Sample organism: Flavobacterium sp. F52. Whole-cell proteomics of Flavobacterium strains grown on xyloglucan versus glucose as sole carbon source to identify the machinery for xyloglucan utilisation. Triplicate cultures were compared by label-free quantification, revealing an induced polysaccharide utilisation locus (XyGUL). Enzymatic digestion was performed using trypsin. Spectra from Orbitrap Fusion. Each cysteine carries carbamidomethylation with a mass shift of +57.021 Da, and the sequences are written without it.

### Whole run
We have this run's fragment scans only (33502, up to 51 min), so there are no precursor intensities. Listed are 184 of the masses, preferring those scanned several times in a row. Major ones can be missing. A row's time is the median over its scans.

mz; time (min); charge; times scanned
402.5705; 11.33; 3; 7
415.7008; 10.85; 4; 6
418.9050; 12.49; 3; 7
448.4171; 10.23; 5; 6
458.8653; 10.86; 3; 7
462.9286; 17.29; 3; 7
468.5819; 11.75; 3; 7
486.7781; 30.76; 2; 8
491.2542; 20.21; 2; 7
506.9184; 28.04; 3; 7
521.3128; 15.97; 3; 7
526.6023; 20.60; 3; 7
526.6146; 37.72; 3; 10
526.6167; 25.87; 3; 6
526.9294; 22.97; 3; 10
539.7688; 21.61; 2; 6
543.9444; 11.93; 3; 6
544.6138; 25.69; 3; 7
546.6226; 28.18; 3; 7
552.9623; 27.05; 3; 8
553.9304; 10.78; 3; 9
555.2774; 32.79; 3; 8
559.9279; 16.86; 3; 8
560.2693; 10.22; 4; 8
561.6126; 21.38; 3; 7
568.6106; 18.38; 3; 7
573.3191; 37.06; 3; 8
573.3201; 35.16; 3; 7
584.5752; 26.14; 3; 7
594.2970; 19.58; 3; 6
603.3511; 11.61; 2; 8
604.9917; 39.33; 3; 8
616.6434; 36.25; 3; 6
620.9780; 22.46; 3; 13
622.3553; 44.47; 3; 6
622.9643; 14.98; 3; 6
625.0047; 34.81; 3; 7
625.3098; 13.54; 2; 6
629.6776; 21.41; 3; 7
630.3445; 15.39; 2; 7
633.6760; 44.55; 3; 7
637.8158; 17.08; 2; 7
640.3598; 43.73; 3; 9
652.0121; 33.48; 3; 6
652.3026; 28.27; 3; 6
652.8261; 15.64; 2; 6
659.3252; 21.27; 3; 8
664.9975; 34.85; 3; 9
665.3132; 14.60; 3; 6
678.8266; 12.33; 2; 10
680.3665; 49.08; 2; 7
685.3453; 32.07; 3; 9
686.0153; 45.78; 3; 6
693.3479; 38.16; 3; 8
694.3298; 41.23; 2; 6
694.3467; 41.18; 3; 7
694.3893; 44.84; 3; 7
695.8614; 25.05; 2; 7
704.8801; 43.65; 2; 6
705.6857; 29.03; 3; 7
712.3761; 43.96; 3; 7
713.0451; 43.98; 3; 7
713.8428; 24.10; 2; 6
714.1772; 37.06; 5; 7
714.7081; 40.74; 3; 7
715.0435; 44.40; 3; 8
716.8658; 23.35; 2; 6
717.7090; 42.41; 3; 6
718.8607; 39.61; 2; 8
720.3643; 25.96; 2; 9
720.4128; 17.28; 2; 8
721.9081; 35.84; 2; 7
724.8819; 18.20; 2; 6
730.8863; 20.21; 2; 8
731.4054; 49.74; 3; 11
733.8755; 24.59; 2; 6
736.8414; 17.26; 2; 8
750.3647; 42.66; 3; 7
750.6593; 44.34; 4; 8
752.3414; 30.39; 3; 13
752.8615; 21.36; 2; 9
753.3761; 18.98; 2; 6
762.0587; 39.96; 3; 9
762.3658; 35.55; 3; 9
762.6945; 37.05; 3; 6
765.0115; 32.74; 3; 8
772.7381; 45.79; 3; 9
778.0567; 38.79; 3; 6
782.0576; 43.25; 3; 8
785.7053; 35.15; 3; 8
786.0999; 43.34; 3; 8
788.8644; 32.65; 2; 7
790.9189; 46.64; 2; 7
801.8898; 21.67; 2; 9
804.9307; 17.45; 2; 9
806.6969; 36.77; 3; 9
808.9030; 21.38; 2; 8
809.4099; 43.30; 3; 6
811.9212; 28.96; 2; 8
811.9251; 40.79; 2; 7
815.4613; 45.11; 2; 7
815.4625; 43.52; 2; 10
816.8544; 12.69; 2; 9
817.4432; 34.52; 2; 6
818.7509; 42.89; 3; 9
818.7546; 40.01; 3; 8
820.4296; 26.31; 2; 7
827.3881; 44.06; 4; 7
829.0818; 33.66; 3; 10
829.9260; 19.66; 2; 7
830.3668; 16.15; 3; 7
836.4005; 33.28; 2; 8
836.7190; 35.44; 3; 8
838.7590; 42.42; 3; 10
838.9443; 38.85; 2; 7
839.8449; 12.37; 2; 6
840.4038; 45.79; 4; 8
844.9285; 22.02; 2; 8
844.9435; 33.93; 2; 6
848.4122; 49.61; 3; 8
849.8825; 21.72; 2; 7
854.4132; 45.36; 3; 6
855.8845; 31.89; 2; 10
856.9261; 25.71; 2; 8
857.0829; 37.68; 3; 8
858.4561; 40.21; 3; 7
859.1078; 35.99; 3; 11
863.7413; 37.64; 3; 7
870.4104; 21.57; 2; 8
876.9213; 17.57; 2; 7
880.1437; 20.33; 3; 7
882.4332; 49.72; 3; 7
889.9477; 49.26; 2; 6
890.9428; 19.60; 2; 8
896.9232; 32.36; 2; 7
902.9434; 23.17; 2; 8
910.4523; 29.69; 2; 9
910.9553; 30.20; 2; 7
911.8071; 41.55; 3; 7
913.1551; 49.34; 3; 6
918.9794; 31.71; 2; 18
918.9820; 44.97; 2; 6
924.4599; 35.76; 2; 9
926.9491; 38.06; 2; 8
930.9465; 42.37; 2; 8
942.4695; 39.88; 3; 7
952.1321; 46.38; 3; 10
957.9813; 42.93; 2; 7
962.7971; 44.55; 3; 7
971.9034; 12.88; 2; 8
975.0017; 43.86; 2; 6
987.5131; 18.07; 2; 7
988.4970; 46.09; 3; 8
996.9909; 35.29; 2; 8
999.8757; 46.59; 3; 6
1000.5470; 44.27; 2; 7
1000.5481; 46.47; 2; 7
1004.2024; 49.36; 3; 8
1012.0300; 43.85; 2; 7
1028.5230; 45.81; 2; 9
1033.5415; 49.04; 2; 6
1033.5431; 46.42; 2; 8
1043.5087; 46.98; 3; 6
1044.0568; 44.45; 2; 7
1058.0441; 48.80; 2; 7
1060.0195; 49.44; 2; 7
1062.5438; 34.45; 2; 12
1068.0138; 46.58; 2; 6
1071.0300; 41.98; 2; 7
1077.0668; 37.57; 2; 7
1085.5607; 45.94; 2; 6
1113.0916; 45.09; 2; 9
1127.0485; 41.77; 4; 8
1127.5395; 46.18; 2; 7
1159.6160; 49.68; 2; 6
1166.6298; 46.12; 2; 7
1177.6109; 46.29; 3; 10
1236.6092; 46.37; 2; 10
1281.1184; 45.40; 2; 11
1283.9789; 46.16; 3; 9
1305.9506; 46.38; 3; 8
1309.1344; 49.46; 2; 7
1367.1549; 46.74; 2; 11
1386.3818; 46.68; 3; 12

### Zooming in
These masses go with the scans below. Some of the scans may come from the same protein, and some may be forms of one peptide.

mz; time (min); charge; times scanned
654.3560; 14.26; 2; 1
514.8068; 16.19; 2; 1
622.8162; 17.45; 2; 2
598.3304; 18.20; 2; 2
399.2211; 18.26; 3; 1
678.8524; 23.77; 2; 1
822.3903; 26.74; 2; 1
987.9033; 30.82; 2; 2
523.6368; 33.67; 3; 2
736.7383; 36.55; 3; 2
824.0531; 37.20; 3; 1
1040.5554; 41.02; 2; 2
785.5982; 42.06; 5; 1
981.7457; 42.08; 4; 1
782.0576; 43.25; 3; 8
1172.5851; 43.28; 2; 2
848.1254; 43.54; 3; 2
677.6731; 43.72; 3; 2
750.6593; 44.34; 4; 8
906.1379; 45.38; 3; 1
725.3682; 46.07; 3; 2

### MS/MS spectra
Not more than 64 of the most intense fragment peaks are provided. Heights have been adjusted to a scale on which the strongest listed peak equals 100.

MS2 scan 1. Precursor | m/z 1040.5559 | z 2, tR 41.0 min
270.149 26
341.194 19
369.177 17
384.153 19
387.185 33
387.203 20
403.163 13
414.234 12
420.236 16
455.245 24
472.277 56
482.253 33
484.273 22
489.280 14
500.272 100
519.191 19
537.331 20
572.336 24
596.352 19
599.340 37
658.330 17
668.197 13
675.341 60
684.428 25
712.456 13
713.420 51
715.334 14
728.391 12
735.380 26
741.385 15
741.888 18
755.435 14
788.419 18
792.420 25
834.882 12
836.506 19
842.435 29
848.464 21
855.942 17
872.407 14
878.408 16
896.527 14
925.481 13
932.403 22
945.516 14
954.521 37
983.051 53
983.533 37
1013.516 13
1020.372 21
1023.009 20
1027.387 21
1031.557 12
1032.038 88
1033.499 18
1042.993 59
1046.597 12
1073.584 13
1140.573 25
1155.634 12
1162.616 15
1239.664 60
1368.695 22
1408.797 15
Possible identities:
  DGTILVLEVQSHIGENTVR	0.50
  DGTLLVLEVQSHIGENTVR	0.50
Protein: ATP synthase subunit beta (atpD, A0A1G5CDD4, Flavobacterium anhuiense)
Ion assignments, assuming the first:
489.280,y4
675.341,y6
788.419,y7
925.481,y8
1140.573,y10
1239.664,y11
1368.695,y12
741.385,y13^2+
954.521,y17^2+
983.051,y18^2+
387.185,b4
500.272,b5
599.340,b6
1155.634,b11
945.516,y17-H2O^2+
369.177,b4-H2O
482.253,b5-H2O
472.277,a5
1031.557,prec-H2O^2+
1032.038,prec-NH3^2+
741.888,y13^2+ 13C

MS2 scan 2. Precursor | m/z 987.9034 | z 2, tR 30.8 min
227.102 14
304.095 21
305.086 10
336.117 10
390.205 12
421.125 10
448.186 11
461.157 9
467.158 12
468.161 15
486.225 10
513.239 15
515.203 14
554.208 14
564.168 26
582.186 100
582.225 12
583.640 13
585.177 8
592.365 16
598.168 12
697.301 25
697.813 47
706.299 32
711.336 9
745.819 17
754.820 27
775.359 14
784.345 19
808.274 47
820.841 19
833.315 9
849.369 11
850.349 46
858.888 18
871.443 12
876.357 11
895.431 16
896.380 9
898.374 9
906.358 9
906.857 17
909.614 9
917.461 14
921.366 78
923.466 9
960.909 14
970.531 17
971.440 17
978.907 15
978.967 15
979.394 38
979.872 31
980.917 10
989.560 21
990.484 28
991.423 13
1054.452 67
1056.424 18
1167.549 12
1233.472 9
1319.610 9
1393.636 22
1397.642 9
Possible identities:
  YN(deam)GMDPEIGFGSSNDDQK	0.98
Ion assignments:
390.205,y3
706.299,y6
850.349,y8
1054.452,y10
1167.549,y11
1393.636,y13
697.301,y13^2+
754.820,y14^2+
906.358,y17^2+
336.117,b3
467.158,b4
582.186,b5
808.274,b7
921.366,b8
833.315,y8-NH3
745.819,y14-H2O^2+
564.168,b5-H2O
978.907,prec-H2O^2+
979.394,prec-NH3^2+
227.102,int(PE)
304.095,int(N(deam)GM)
906.857,y17^2+ 13C

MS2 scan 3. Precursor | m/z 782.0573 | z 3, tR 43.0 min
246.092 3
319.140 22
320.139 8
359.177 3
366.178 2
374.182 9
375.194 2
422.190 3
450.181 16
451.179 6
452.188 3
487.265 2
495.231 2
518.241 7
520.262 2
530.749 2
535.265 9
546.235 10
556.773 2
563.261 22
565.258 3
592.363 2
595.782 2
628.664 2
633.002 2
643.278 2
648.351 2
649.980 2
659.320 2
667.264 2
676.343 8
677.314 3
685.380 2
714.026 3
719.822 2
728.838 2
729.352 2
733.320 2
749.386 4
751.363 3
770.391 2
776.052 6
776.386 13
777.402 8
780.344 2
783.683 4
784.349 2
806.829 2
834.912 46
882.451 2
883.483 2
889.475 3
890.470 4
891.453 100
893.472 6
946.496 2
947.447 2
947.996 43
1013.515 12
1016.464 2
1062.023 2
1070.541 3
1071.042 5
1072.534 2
Possible identities:
  GFNMIIDGELDHLPEAAFNLK	0.90
Protein: ATP synthase subunit beta (atpD, A0A1G5CDD4, Flavobacterium anhuiense)
Ion assignments:
889.475,y8
777.402,y14^2+
834.912,y15^2+
891.453,y16^2+
947.996,y17^2+
1013.515,y18^2+
1070.541,y19^2+
714.026,y19^3+
319.140,b3
450.181,b4
563.261,b5
676.343,b6
882.451,y16-H2O^2+
1062.023,y19-NH3^2+
546.235,b5-NH3
659.320,b6-NH3
535.265,a5
648.351,a6
776.052,prec-H2O^3+
776.386,prec-NH3^3+
366.178,int(LDH)
1071.042,y19^2+ 13C

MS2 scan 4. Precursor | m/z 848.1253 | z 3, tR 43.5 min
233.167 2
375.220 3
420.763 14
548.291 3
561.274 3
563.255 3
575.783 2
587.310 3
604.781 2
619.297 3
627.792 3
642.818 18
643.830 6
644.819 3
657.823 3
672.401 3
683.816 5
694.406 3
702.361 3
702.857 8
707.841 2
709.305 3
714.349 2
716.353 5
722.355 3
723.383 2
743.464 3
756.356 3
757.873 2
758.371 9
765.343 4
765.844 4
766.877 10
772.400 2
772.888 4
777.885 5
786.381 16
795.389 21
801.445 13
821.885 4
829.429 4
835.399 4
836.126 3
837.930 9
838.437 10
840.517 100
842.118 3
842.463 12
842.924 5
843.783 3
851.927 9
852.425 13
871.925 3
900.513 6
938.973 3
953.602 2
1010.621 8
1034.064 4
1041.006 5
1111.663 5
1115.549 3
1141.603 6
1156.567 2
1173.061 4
Possible identities:
  FLSQPFHVAEQFTGIPGVLVDIK	0.90
Protein: ATP synthase subunit beta (atpD, A0A1G5CDD4, Flavobacterium anhuiense)
Ion assignments:
375.220,y3
743.464,y7
840.517,y8
420.763,y8^2+
953.602,y9
1010.621,y10
1111.663,y11
1034.064,y19^2+
1141.603,y21^2+
1156.567,b10
642.818,b11^2+
716.353,b12^2+
766.877,b13^2+
795.389,b14^2+
851.927,b15^2+
702.361,b6-H2O
707.841,b12-NH3^2+
757.873,b13-H2O^2+
758.371,b13-NH3^2+
786.381,b14-H2O^2+
842.924,b15-H2O^2+
233.167,a2
842.118,prec-H2O^3+
852.425,b15^2+ 13C

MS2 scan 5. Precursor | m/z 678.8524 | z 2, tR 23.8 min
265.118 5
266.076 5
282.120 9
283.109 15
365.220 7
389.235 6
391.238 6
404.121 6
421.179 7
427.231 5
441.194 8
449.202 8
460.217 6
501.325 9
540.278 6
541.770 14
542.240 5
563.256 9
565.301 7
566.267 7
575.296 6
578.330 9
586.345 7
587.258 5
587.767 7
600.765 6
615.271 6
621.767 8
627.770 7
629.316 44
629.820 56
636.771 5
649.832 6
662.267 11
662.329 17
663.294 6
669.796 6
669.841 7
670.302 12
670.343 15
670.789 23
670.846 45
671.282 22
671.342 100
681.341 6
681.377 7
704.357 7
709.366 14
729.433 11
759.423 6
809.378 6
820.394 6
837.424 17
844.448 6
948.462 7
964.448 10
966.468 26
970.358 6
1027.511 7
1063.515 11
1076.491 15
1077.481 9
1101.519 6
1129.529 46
Possible identities:
  VKYEQMGQVFK	0.99
Protein: Arsenite transporter, ACR3 family (SAMN02927916_2147, A0ABY0LP66, Flavobacterium anhuiense)
Ion assignments:
578.330,y5
709.366,y6
837.424,y7
966.468,y8
1129.529,y9
629.316,y10^2+
964.448,b8
1063.515,b9
820.394,y7-NH3
948.462,y8-H2O
669.841,prec-H2O^2+
670.343,prec-NH3^2+
629.820,y10^2+ 13C

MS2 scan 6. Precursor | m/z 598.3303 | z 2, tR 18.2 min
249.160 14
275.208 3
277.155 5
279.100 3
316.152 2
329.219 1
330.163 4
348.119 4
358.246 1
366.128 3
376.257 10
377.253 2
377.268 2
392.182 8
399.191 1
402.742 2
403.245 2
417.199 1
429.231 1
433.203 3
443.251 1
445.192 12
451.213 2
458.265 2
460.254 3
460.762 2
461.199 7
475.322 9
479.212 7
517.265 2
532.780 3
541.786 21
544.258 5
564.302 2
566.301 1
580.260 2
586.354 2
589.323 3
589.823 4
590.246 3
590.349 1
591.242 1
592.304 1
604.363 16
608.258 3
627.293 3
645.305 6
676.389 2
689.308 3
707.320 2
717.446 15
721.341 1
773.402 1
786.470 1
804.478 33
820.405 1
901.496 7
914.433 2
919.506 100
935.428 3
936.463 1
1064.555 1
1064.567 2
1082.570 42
Possible identities:
  IYDSLEVTKK	0.99
Protein: ATP synthase subunit beta (atpD, A0A1G5CDD4, Flavobacterium anhuiense)
Ion assignments:
275.208,y2
376.257,y3
475.322,y4
604.363,y5
717.446,y6
804.478,y7
402.742,y7^2+
919.506,y8
460.254,y8^2+
1082.570,y9
541.786,y9^2+
277.155,b2
392.182,b3
479.212,b4
592.304,b5
721.341,b6
820.405,b7
358.246,y3-H2O
586.354,y5-H2O
786.470,y7-H2O
901.496,y8-H2O
1064.567,y9-H2O
532.780,y9-H2O^2+
461.199,b4-H2O
249.160,a2
451.213,a4
564.302,a5
589.323,prec-H2O^2+
589.823,prec-NH3^2+
329.219,int(VTK)
330.163,int(SLE)
348.119,int(YDS-H2O)
366.128,int(YDS)
429.231,int(SLEV)
443.251,int(LEVT)
445.192,int(DSLE)

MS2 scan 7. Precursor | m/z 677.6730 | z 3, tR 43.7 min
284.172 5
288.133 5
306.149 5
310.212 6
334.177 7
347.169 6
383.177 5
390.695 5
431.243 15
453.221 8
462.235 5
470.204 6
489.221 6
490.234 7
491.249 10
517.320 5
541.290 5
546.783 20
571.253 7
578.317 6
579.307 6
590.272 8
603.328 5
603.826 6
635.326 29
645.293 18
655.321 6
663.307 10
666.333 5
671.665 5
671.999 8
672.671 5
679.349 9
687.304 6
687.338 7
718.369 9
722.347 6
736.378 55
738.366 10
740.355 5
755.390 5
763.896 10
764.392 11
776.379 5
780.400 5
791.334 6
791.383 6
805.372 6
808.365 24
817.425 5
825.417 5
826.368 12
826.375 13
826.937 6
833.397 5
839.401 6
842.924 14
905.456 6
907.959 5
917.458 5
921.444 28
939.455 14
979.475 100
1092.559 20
Possible identities:
  QAFGTTGYLLGWTGFFHK	0.99
Ion assignments:
284.172,y2
431.243,y3
578.317,y4
635.326,y5
736.378,y6
979.475,y8
490.234,y8^2+
1092.559,y9
546.783,y9^2+
603.328,y10^2+
763.896,y13^2+
842.924,y15^2+
347.169,b3
663.307,b7
826.375,b8
939.455,b9
718.369,y6-H2O
453.221,y7-NH3^2+
755.390,y13-NH3^2+
907.959,y16-NH3^2+
645.293,b7-H2O
808.365,b8-H2O
921.444,b9-H2O
671.665,prec-H2O^3+
671.999,prec-NH3^3+
288.133,int(WT)
334.177,int(GYL)
489.221,int(GFFH)
603.826,y10^2+ 13C
764.392,y13^2+ 13C

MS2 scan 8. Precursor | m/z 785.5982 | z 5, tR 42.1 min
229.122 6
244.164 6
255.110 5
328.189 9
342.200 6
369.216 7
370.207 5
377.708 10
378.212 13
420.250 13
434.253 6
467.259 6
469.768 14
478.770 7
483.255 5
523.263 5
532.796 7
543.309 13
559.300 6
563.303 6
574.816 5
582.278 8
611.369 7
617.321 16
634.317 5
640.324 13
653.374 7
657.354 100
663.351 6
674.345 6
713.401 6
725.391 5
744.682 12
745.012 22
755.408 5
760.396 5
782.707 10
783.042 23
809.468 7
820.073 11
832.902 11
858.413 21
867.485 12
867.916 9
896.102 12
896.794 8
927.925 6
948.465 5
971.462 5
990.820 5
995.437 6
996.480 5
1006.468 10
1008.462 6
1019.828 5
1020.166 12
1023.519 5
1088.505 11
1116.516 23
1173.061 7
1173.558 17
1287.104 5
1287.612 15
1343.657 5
Possible identities:
  KDVSINPLAGSGVLDLIGYNYAHQTFEHHLENFPK	0.90
Ion assignments:
244.164,y2
634.317,y5
867.916,y14^2+
1006.468,y16^2+
1116.516,y18^2+
744.682,y18^3+
1173.061,y19^2+
820.073,y20^3+
1287.104,y21^2+
858.413,y21^3+
1343.657,y22^2+
896.102,y22^3+
1019.828,y27^3+
543.309,b5
657.354,b6
377.708,b7^2+
867.485,b8
434.253,b8^2+
469.768,b9^2+
640.324,b6-NH3
532.796,b11-H2O^2+
725.391,b15-NH3^2+
342.200,int(LDL)
483.255,int(PLAGSG)
745.012,y18^3+ 13C
1020.166,y27^3+ 13C
1173.558,y19^2+ 13C
1287.612,y21^2+ 13C

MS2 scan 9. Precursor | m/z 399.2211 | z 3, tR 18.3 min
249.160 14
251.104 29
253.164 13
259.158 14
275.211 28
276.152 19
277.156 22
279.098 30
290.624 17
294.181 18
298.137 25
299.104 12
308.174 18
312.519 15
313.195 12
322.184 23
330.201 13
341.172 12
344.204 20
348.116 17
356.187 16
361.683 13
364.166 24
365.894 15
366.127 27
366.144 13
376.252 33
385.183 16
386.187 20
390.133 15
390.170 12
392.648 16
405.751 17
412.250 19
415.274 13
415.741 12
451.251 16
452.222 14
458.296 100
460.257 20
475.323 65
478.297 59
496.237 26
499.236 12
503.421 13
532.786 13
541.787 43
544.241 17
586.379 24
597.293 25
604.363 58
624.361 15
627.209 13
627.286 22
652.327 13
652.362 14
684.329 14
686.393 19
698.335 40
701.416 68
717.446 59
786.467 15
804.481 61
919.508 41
The same neutral mass as scan 6, at another charge and at about the same time. Recurring here: scan 6's y3, y4, y5, y6, y7, y8, y8^2+ and y9^2+.
Possible identities:
  IYDSLEVTKK	0.99
Protein: ATP synthase subunit beta (atpD, A0A1G5CDD4, Flavobacterium anhuiense)
Ion assignments:
275.211,y2
376.252,y3
475.323,y4
604.363,y5
717.446,y6
804.481,y7
919.508,y8
460.257,y8^2+
541.787,y9^2+
277.156,b2
458.296,y4-NH3
786.467,y7-H2O
451.251,y8-H2O^2+
532.786,y9-H2O^2+
249.160,a2
348.116,int(YDS-H2O)
366.127,int(YDS)

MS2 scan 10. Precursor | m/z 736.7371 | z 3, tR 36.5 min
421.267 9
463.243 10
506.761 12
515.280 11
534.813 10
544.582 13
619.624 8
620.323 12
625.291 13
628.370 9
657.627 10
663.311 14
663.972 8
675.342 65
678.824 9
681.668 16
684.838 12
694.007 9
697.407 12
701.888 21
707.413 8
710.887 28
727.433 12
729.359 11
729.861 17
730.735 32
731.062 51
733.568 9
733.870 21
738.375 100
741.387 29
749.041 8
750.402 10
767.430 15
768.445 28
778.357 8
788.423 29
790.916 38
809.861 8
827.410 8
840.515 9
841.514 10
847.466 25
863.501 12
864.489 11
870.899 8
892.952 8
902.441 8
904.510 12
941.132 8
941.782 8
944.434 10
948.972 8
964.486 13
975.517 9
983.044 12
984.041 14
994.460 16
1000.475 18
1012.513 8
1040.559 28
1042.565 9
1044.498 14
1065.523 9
Possible identities:
  KDGTILVLEVQSHIGENTVR	0.50
  KDGTLLVLEVQSHIGENTVR	0.50
Protein: ATP synthase subunit beta (atpD, A0A1G5CDD4, Flavobacterium anhuiense)
Ion assignments, assuming the first:
675.342,y6
788.423,y7
463.243,y8^2+
1012.513,y9
506.761,y9^2+
620.323,y11^2+
684.838,y12^2+
741.387,y13^2+
790.916,y14^2+
847.466,y15^2+
983.044,y18^2+
1040.559,y19^2+
515.280,b5
628.370,b6
727.433,b7
840.515,b8
534.813,b10^2+
710.887,b13^2+
767.430,b14^2+
701.888,b13-H2O^2+
730.735,prec-H2O^3+
731.062,prec-NH3^3+

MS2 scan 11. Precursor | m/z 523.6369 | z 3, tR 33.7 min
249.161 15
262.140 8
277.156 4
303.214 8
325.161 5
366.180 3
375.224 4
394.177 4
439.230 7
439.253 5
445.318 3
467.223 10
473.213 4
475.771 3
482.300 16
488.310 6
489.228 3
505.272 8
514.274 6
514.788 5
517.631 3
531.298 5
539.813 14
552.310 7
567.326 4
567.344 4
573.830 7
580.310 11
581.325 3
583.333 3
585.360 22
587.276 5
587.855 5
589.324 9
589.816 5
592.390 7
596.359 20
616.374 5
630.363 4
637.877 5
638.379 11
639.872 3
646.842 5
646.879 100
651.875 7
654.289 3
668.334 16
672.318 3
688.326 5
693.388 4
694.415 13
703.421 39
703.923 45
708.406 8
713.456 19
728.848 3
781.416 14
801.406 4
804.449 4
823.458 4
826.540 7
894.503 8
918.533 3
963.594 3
Possible identities:
  YLTLDHIKPLLDK	0.99
Protein: Peptidase M14, carboxypeptidase A (NU08_2292, A0A444VYY3, Flavobacterium anhuiense)
Ion assignments:
262.140,y2
375.224,y3
488.310,y4
585.360,y5
713.456,y6
826.540,y7
963.594,y8
482.300,y8^2+
539.813,y9^2+
596.359,y10^2+
646.879,y11^2+
703.421,y12^2+
277.156,b2
567.344,y5-H2O
531.298,y9-NH3^2+
587.855,y10-NH3^2+
637.877,y11-H2O^2+
638.379,y11-NH3^2+
694.415,y12-H2O^2+
589.324,b10-NH3^2+
249.161,a2
517.631,prec-H2O^3+
366.180,int(LDH)
439.253,int(PLLD)
467.223,int(TLDH)
703.923,y12^2+ 13C

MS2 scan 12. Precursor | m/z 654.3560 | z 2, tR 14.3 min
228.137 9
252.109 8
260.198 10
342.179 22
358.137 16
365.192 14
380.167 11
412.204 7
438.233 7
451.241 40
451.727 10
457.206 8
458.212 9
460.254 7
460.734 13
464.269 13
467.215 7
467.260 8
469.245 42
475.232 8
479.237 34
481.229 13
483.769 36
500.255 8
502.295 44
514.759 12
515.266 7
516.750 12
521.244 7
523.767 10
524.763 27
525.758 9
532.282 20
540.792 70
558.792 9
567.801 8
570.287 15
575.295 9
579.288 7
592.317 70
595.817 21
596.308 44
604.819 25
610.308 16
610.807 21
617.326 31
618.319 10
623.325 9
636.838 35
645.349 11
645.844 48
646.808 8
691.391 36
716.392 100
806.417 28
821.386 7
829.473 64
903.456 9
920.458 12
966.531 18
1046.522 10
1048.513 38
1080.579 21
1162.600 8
Possible identities:
  VQNHIVDNQIK	0.99
Ion assignments:
260.198,y2
502.295,y4
617.326,y5
716.392,y6
829.473,y7
966.531,y8
483.769,y8^2+
1080.579,y9
540.792,y9^2+
604.819,y10^2+
228.137,b2
342.179,b3
479.237,b4
592.317,b5
691.391,b6
806.417,b7
920.458,b8
460.734,b8^2+
1048.513,b9
524.763,b9^2+
532.282,y9-NH3^2+
595.817,y10-H2O^2+
596.308,y10-NH3^2+
575.295,b5-NH3
451.727,b8-H2O^2+
451.241,a4
645.349,prec-H2O^2+
645.844,prec-NH3^2+
252.109,int(NH)
358.137,int(DNQ)
365.192,int(NHI)
380.167,int(QNH)
457.206,int(VDNQ)

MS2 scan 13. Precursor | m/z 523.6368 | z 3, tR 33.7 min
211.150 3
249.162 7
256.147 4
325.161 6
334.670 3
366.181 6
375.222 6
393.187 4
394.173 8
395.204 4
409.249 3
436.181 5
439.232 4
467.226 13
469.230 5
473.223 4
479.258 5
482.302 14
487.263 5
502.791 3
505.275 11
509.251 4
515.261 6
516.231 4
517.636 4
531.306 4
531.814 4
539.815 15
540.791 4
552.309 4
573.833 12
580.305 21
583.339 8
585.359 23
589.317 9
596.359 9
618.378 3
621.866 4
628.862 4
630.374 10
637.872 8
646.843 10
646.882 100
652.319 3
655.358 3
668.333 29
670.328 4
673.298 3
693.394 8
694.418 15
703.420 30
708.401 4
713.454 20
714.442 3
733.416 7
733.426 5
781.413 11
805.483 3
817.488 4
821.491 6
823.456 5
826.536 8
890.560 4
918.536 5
The same precursor as scan 11 and at about the same time. Shared peaks include scan 11's y5, y6, y7, y8^2+, y9^2+, y10^2+, y11^2+ and y12^2+.
Possible identities:
  YLTLDHIKPLLDK	0.99
Protein: Peptidase M14, carboxypeptidase A (NU08_2292, A0A444VYY3, Flavobacterium anhuiense)
Ion assignments:
375.222,y3
585.359,y5
713.454,y6
826.536,y7
482.302,y8^2+
539.815,y9^2+
596.359,y10^2+
646.882,y11^2+
703.420,y12^2+
531.306,y9-NH3^2+
637.872,y11-H2O^2+
694.418,y12-H2O^2+
249.162,a2
517.636,prec-H2O^3+
467.226,int(TLDH)
479.258,int(LDHI)

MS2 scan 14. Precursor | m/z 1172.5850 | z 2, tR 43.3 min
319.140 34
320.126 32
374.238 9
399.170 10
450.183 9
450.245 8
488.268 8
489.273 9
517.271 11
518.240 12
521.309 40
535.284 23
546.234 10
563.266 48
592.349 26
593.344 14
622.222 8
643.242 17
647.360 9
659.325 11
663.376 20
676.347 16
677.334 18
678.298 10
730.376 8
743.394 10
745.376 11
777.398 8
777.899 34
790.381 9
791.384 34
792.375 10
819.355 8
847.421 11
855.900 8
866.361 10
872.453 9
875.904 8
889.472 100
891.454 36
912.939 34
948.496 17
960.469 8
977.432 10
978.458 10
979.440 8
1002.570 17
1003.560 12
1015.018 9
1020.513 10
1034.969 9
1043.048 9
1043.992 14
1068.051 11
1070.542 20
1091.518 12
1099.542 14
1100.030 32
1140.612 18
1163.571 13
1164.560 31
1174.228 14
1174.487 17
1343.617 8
The same neutral mass as scan 3, at another charge and at about the same time. Shared peaks include scan 3's b3, b4, b5, b6, y8, y14^2+, y16^2+ and y19^2+.
Possible identities:
  GFNMIIDGELDHLPEAAFNLK	0.99
Protein: ATP synthase subunit beta (atpD, A0A1G5CDD4, Flavobacterium anhuiense)
Ion assignments:
374.238,y3
521.309,y4
592.349,y5
663.376,y6
889.472,y8
1002.570,y9
777.398,y14^2+
891.454,y16^2+
1070.542,y19^2+
319.140,b3
450.183,b4
563.266,b5
676.347,b6
791.384,b7
977.432,b9
1099.542,b20^2+
872.453,y8-NH3
546.234,b5-NH3
659.325,b6-NH3
1163.571,prec-H2O^2+

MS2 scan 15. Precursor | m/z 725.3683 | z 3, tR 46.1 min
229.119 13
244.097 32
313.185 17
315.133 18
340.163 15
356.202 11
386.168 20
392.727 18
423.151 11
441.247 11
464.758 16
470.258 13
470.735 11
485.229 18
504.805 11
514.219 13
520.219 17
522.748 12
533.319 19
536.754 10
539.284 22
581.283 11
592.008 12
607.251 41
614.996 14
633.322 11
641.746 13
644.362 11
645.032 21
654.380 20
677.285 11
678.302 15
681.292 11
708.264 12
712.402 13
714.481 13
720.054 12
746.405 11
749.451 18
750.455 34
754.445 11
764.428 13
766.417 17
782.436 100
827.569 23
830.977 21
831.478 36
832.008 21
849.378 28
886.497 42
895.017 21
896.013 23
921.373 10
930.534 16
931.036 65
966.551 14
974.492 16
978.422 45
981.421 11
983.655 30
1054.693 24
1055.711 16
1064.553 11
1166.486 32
Possible identities:
  QLQDIIAILGMEELSEEDK	0.90
Protein: ATP synthase subunit beta (atpD, A0A1G5CDD4, Flavobacterium anhuiense)
Ion assignments:
520.219,y4
607.251,y5
849.378,y7
978.422,y8
1166.486,y10
485.229,b4
782.436,b7
581.283,b5-NH3
764.428,b7-H2O
754.445,a7
470.258,int(LQDI)

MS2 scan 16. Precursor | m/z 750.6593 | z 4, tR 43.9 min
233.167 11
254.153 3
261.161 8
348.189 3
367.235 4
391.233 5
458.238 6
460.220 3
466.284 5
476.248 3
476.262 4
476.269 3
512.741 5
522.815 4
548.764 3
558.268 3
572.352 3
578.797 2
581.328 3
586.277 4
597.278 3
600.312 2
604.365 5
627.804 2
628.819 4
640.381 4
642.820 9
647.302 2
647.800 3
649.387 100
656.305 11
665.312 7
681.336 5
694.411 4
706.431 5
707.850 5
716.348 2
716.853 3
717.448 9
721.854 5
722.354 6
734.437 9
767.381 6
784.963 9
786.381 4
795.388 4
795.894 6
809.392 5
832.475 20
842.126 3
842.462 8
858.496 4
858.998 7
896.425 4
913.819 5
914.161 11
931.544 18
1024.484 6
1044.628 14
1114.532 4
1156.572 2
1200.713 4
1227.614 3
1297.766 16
Relative to scan 4, the neutral mass is about 457.25 Da heavier. The peaks in common include that scan's b10, b11^2+, b12^2+ and b14^2+. Moved by the same mass, divided by the ion's charge: that scan's y3 to 832.475 (y7 here), y7 to 1200.713 (y11 here), y8 to 1297.766 (y12 here), y8^2+ to 649.387 (y12^2+ here).
Possible identities:
  FLSQPFHVAEQFTGIPGVLVDIKDTIK	0.99
Protein: ATP synthase subunit beta (atpD, A0A1G5CDD4, Flavobacterium anhuiense)
Ion assignments:
476.269,y4
604.365,y5
717.448,y6
832.475,y7
931.544,y8
1044.628,y9
522.815,y9^2+
572.352,y10^2+
1200.713,y11
1297.766,y12
649.387,y12^2+
734.437,y14^2+
784.963,y15^2+
858.496,y16^2+
913.819,y25^3+
261.161,b2
348.189,b3
476.248,b4
1156.572,b10
578.797,b10^2+
642.820,b11^2+
716.348,b12^2+
795.388,b14^2+
842.126,b23^3+
640.381,y12-H2O^2+
458.238,b4-H2O
786.381,b14-H2O^2+
233.167,a2
367.235,int(IPGV)
460.220,int(SQPF)
581.328,int(PGVLVD)
681.336,int(PFHVAE)
716.853,b12^2+ 13C
795.894,b14^2+ 13C
842.462,b23^3+ 13C
858.998,y16^2+ 13C
914.161,y25^3+ 13C

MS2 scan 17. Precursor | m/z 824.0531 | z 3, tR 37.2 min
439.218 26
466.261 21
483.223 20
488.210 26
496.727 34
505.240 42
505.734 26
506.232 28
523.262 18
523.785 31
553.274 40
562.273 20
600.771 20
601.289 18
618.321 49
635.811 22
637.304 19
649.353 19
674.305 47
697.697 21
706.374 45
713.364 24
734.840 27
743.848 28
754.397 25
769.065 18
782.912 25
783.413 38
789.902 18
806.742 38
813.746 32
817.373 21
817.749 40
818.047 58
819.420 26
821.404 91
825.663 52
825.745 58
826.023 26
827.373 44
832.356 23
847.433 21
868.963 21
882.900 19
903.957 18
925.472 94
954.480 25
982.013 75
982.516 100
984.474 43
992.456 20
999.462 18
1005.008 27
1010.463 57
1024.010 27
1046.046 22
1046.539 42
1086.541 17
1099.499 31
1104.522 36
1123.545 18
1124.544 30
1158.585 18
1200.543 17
Possible identities:
  KYVMDSQGTIFTDYDGPIEYK	0.99
Ion assignments:
439.218,y3
649.353,y5
706.374,y6
821.404,y7
984.474,y8
1099.499,y9
1200.543,y10
600.771,y10^2+
674.305,y11^2+
637.304,b5
1010.463,b9
505.734,b9^2+
1123.545,b10
562.273,b10^2+
635.811,b11^2+
743.848,b13^2+
882.900,b15^2+
505.240,b4-NH3
992.456,b9-H2O
496.727,b9-H2O^2+
553.274,b10-H2O^2+
734.840,b13-H2O^2+
818.047,prec-H2O^3+
506.232,b9^2+ 13C

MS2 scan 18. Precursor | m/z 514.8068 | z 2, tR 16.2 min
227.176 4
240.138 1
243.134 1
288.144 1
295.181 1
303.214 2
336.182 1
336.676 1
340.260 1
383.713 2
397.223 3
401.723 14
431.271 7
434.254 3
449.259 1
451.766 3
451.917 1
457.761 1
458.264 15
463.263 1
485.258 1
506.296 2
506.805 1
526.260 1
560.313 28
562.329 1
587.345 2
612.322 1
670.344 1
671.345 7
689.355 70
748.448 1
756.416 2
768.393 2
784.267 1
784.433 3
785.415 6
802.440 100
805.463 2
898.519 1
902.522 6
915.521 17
Possible identities:
  LLLEEQKR	0.99
Ion assignments:
303.214,y2
431.271,y3
560.313,y4
689.355,y5
802.440,y6
401.723,y6^2+
915.521,y7
458.264,y7^2+
227.176,b2
340.260,b3
671.345,y5-H2O
784.433,y6-H2O
785.415,y6-NH3
449.259,y7-H2O^2+
506.296,prec-NH3^2+
243.134,int(LE)
485.258,int(LLEE)

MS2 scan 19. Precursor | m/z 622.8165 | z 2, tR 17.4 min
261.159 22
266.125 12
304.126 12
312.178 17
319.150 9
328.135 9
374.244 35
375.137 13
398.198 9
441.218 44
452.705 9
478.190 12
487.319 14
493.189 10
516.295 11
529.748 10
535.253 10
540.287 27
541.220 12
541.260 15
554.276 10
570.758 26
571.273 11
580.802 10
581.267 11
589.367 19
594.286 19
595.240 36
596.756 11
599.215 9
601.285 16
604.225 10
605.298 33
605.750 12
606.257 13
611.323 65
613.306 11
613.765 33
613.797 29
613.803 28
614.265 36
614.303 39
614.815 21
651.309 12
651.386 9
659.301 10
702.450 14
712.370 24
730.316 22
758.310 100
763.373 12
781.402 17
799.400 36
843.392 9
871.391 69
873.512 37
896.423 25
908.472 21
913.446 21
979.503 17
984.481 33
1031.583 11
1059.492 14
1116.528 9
Possible identities:
  HQAEEYILNK	0.99
Ion assignments:
261.159,y2
374.244,y3
487.319,y4
908.472,y7
979.503,y8
266.125,b2
595.240,b5
758.310,b6
871.391,b7
984.481,b8
319.150,b3-H2O
541.260,b9-NH3^2+
730.316,a6
613.803,prec-H2O^2+
614.303,prec-NH3^2+

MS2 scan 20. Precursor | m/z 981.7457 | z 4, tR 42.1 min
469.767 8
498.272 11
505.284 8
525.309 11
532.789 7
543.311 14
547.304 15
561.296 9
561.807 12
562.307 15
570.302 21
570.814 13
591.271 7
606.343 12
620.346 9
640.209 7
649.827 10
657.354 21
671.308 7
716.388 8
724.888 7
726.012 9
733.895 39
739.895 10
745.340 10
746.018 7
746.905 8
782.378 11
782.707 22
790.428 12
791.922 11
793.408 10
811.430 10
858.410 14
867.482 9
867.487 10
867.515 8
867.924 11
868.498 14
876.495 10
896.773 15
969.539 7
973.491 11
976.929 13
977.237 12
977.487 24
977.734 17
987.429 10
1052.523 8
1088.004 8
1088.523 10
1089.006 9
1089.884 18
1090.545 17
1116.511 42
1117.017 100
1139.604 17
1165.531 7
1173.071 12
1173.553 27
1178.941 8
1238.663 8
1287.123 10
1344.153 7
Same neutral mass as scan 8, at another charge and at about the same time. The peaks in common include that scan's b6, b8, b9^2+, y14^2+, y18^2+, y19^2+, y21^2+ and y21^3+.
Possible identities:
  KDVSINPLAGSGVLDLIGYNYAHQTFEHHLENFPK	0.90
Ion assignments:
505.284,y4
867.924,y14^2+
671.308,y16^3+
1088.004,y17^2+
1116.511,y18^2+
1173.071,y19^2+
782.378,y19^3+
1287.123,y21^2+
858.410,y21^3+
1089.884,y29^3+
543.311,b5
657.354,b6
867.487,b8
469.767,b9^2+
498.272,b10^2+
1139.604,b12
570.302,b12^2+
1238.663,b13
733.895,b15^2+
790.428,b16^2+
525.309,b5-H2O
532.789,b11-H2O^2+
561.296,b12-H2O^2+
724.888,b15-H2O^2+
977.237,prec-H2O^4+
977.487,prec-NH3^4+
782.707,y19^3+ 13C
977.734,prec-NH3^4+ 13C
1117.017,y18^2+ 13C

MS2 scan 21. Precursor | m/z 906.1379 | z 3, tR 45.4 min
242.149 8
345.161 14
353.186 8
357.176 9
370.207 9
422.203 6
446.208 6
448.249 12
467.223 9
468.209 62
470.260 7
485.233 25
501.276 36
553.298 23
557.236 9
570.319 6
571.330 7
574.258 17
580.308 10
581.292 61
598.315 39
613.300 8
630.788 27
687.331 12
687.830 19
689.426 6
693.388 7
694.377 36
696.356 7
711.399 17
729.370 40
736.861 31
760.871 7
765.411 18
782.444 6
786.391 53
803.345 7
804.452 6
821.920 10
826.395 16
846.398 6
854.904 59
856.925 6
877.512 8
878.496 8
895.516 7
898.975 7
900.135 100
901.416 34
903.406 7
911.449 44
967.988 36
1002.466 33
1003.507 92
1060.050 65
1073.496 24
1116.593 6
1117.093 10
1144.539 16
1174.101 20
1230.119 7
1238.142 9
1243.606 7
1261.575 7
Possible identities:
  QLQDIIAILGMEELSEEDKLSVSR	0.99
Protein: a variant or close relative of ATP synthase subunit beta (atpD, A0A1G5CDD4, Flavobacterium anhuiense)
Ion assignments:
448.249,y4
689.426,y6
804.452,y7
696.356,y12^2+
760.871,y13^2+
826.395,y14^2+
854.904,y15^2+
911.449,y16^2+
967.988,y17^2+
1003.507,y18^2+
1060.050,y19^2+
1116.593,y20^2+
1174.101,y21^2+
1238.142,y22^2+
242.149,b2
370.207,b3
485.233,b4
598.315,b5
711.399,b6
782.444,b7
895.516,b8
687.830,y12-NH3^2+
846.398,y15-NH3^2+
353.186,b3-NH3
467.223,b4-H2O
468.209,b4-NH3
580.308,b5-H2O
581.292,b5-NH3
693.388,b6-H2O
694.377,b6-NH3
765.411,b7-NH3
877.512,b8-H2O
878.496,b8-NH3
570.319,a5
900.135,prec-H2O^3+
357.176,int(LQD)
470.260,int(LQDI)
1117.093,y20^2+ 13C
Likely interfering peptide: NMVTGAAQMDGAILVVAATDGPMPQTR (3+, m/z 905.78): b3 345.161, b4 446.208, y4 501.276, y6 729.370, y7 786.391, y8 901.416, y9 1002.466, y10 1073.496, y11 1144.539, y12 1243.606

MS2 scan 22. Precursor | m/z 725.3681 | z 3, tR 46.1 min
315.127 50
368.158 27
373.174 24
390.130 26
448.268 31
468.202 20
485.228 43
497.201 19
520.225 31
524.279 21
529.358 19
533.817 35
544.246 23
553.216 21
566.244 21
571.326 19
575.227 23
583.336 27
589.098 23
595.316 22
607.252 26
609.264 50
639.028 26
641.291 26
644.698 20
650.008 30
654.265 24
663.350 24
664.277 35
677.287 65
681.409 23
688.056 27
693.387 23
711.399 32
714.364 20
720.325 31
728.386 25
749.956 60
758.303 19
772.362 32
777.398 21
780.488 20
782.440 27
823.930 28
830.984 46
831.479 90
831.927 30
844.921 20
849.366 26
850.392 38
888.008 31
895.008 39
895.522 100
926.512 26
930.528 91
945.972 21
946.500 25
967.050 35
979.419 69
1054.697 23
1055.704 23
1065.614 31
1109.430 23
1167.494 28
The same precursor as scan 15 and at about the same time. Recurring here: that scan's b4, b7, y4, y5 and y7.
Possible identities:
  QLQDIIAILGMEELSEEDK	0.90
Protein: ATP synthase subunit beta (atpD, A0A1G5CDD4, Flavobacterium anhuiense)
Ion assignments:
520.225,y4
607.252,y5
720.325,y6
849.366,y7
485.228,b4
711.399,b6
782.440,b7
895.522,b8
1065.614,b10
373.174,y3-H2O
575.227,y10-NH3^2+
468.202,b4-NH3
693.387,b6-H2O

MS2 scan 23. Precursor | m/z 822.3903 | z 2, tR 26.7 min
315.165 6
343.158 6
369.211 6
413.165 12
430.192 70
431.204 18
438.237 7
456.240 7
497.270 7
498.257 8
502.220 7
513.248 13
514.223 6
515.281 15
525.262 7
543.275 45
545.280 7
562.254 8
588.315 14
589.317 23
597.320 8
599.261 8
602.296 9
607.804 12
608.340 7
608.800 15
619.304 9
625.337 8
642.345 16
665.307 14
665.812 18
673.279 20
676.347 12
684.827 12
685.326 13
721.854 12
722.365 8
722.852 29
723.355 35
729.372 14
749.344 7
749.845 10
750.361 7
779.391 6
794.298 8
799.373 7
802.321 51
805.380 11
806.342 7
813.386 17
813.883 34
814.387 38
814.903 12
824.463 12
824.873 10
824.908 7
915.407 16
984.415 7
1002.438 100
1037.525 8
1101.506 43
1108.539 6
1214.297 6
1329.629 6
Possible identities:
  SNIDIVSLECHNSR	0.99
Ion assignments:
513.248,y4
673.279,y5
802.321,y6
915.407,y7
1002.438,y8
1101.506,y9
607.804,y10^2+
1329.629,y11
665.307,y11^2+
721.854,y12^2+
315.165,b3
430.192,b4
543.275,b5
642.345,b6
729.372,b7
984.415,y8-H2O
413.165,b4-NH3
525.262,b5-H2O
515.281,a5
813.386,prec-H2O^2+
813.883,prec-NH3^2+
343.158,int(NID)
456.240,int(NIDI)
665.812,y11^2+ 13C
814.387,prec-NH3^2+ 13C

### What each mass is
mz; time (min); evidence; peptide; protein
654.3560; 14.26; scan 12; VQNHIVDNQIK; -
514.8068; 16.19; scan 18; LLLEEQKR; -
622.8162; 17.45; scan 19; HQAEEYILNK; -
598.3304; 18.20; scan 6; IYDSLEVTKK; atpD
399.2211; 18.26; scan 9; IYDSLEVTKK; atpD
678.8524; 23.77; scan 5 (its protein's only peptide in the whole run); VKYEQMGQVFK; Arsenite transporter, ACR3 family (A0ABY0LP66) (rests on one peptide)
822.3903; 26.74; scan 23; SNIDIVSLECHNSR; -
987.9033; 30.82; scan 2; YN(deam)GMDPEIGFGSSNDDQK; -
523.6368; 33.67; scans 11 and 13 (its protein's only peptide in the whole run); YLTLDHIKPLLDK; Peptidase M14, carboxypeptidase A (A0A444VYY3) (rests on one peptide)
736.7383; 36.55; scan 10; KDGTILVLEVQSHIGENTVR (I or L uncertain); atpD
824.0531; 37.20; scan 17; KYVMDSQGTIFTDYDGPIEYK; -
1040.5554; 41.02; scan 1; DGTILVLEVQSHIGENTVR (I or L uncertain); atpD
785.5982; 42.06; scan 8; KDVSINPLAGSGVLDLIGYNYAHQTFEHHLENFPK; -
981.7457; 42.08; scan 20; KDVSINPLAGSGVLDLIGYNYAHQTFEHHLENFPK; -
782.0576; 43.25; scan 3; GFNMIIDGELDHLPEAAFNLK; atpD
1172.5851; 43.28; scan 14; GFNMIIDGELDHLPEAAFNLK; atpD
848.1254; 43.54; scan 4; FLSQPFHVAEQFTGIPGVLVDIK; atpD
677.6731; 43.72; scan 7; QAFGTTGYLLGWTGFFHK; -
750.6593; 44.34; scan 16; FLSQPFHVAEQFTGIPGVLVDIKDTIK; atpD
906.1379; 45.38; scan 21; QLQDIIAILGMEELSEEDKLSVSR; a variant or close relative of atpD
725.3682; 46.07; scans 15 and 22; QLQDIIAILGMEELSEEDK; atpD

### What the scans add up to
- Scans 1, 3, 4, 6, 9, 10, 14, 15, 16, 21 and 22: 8 peptides of ATP synthase subunit beta (atpD, A0A1G5CDD4, Flavobacterium anhuiense) or of its close relatives.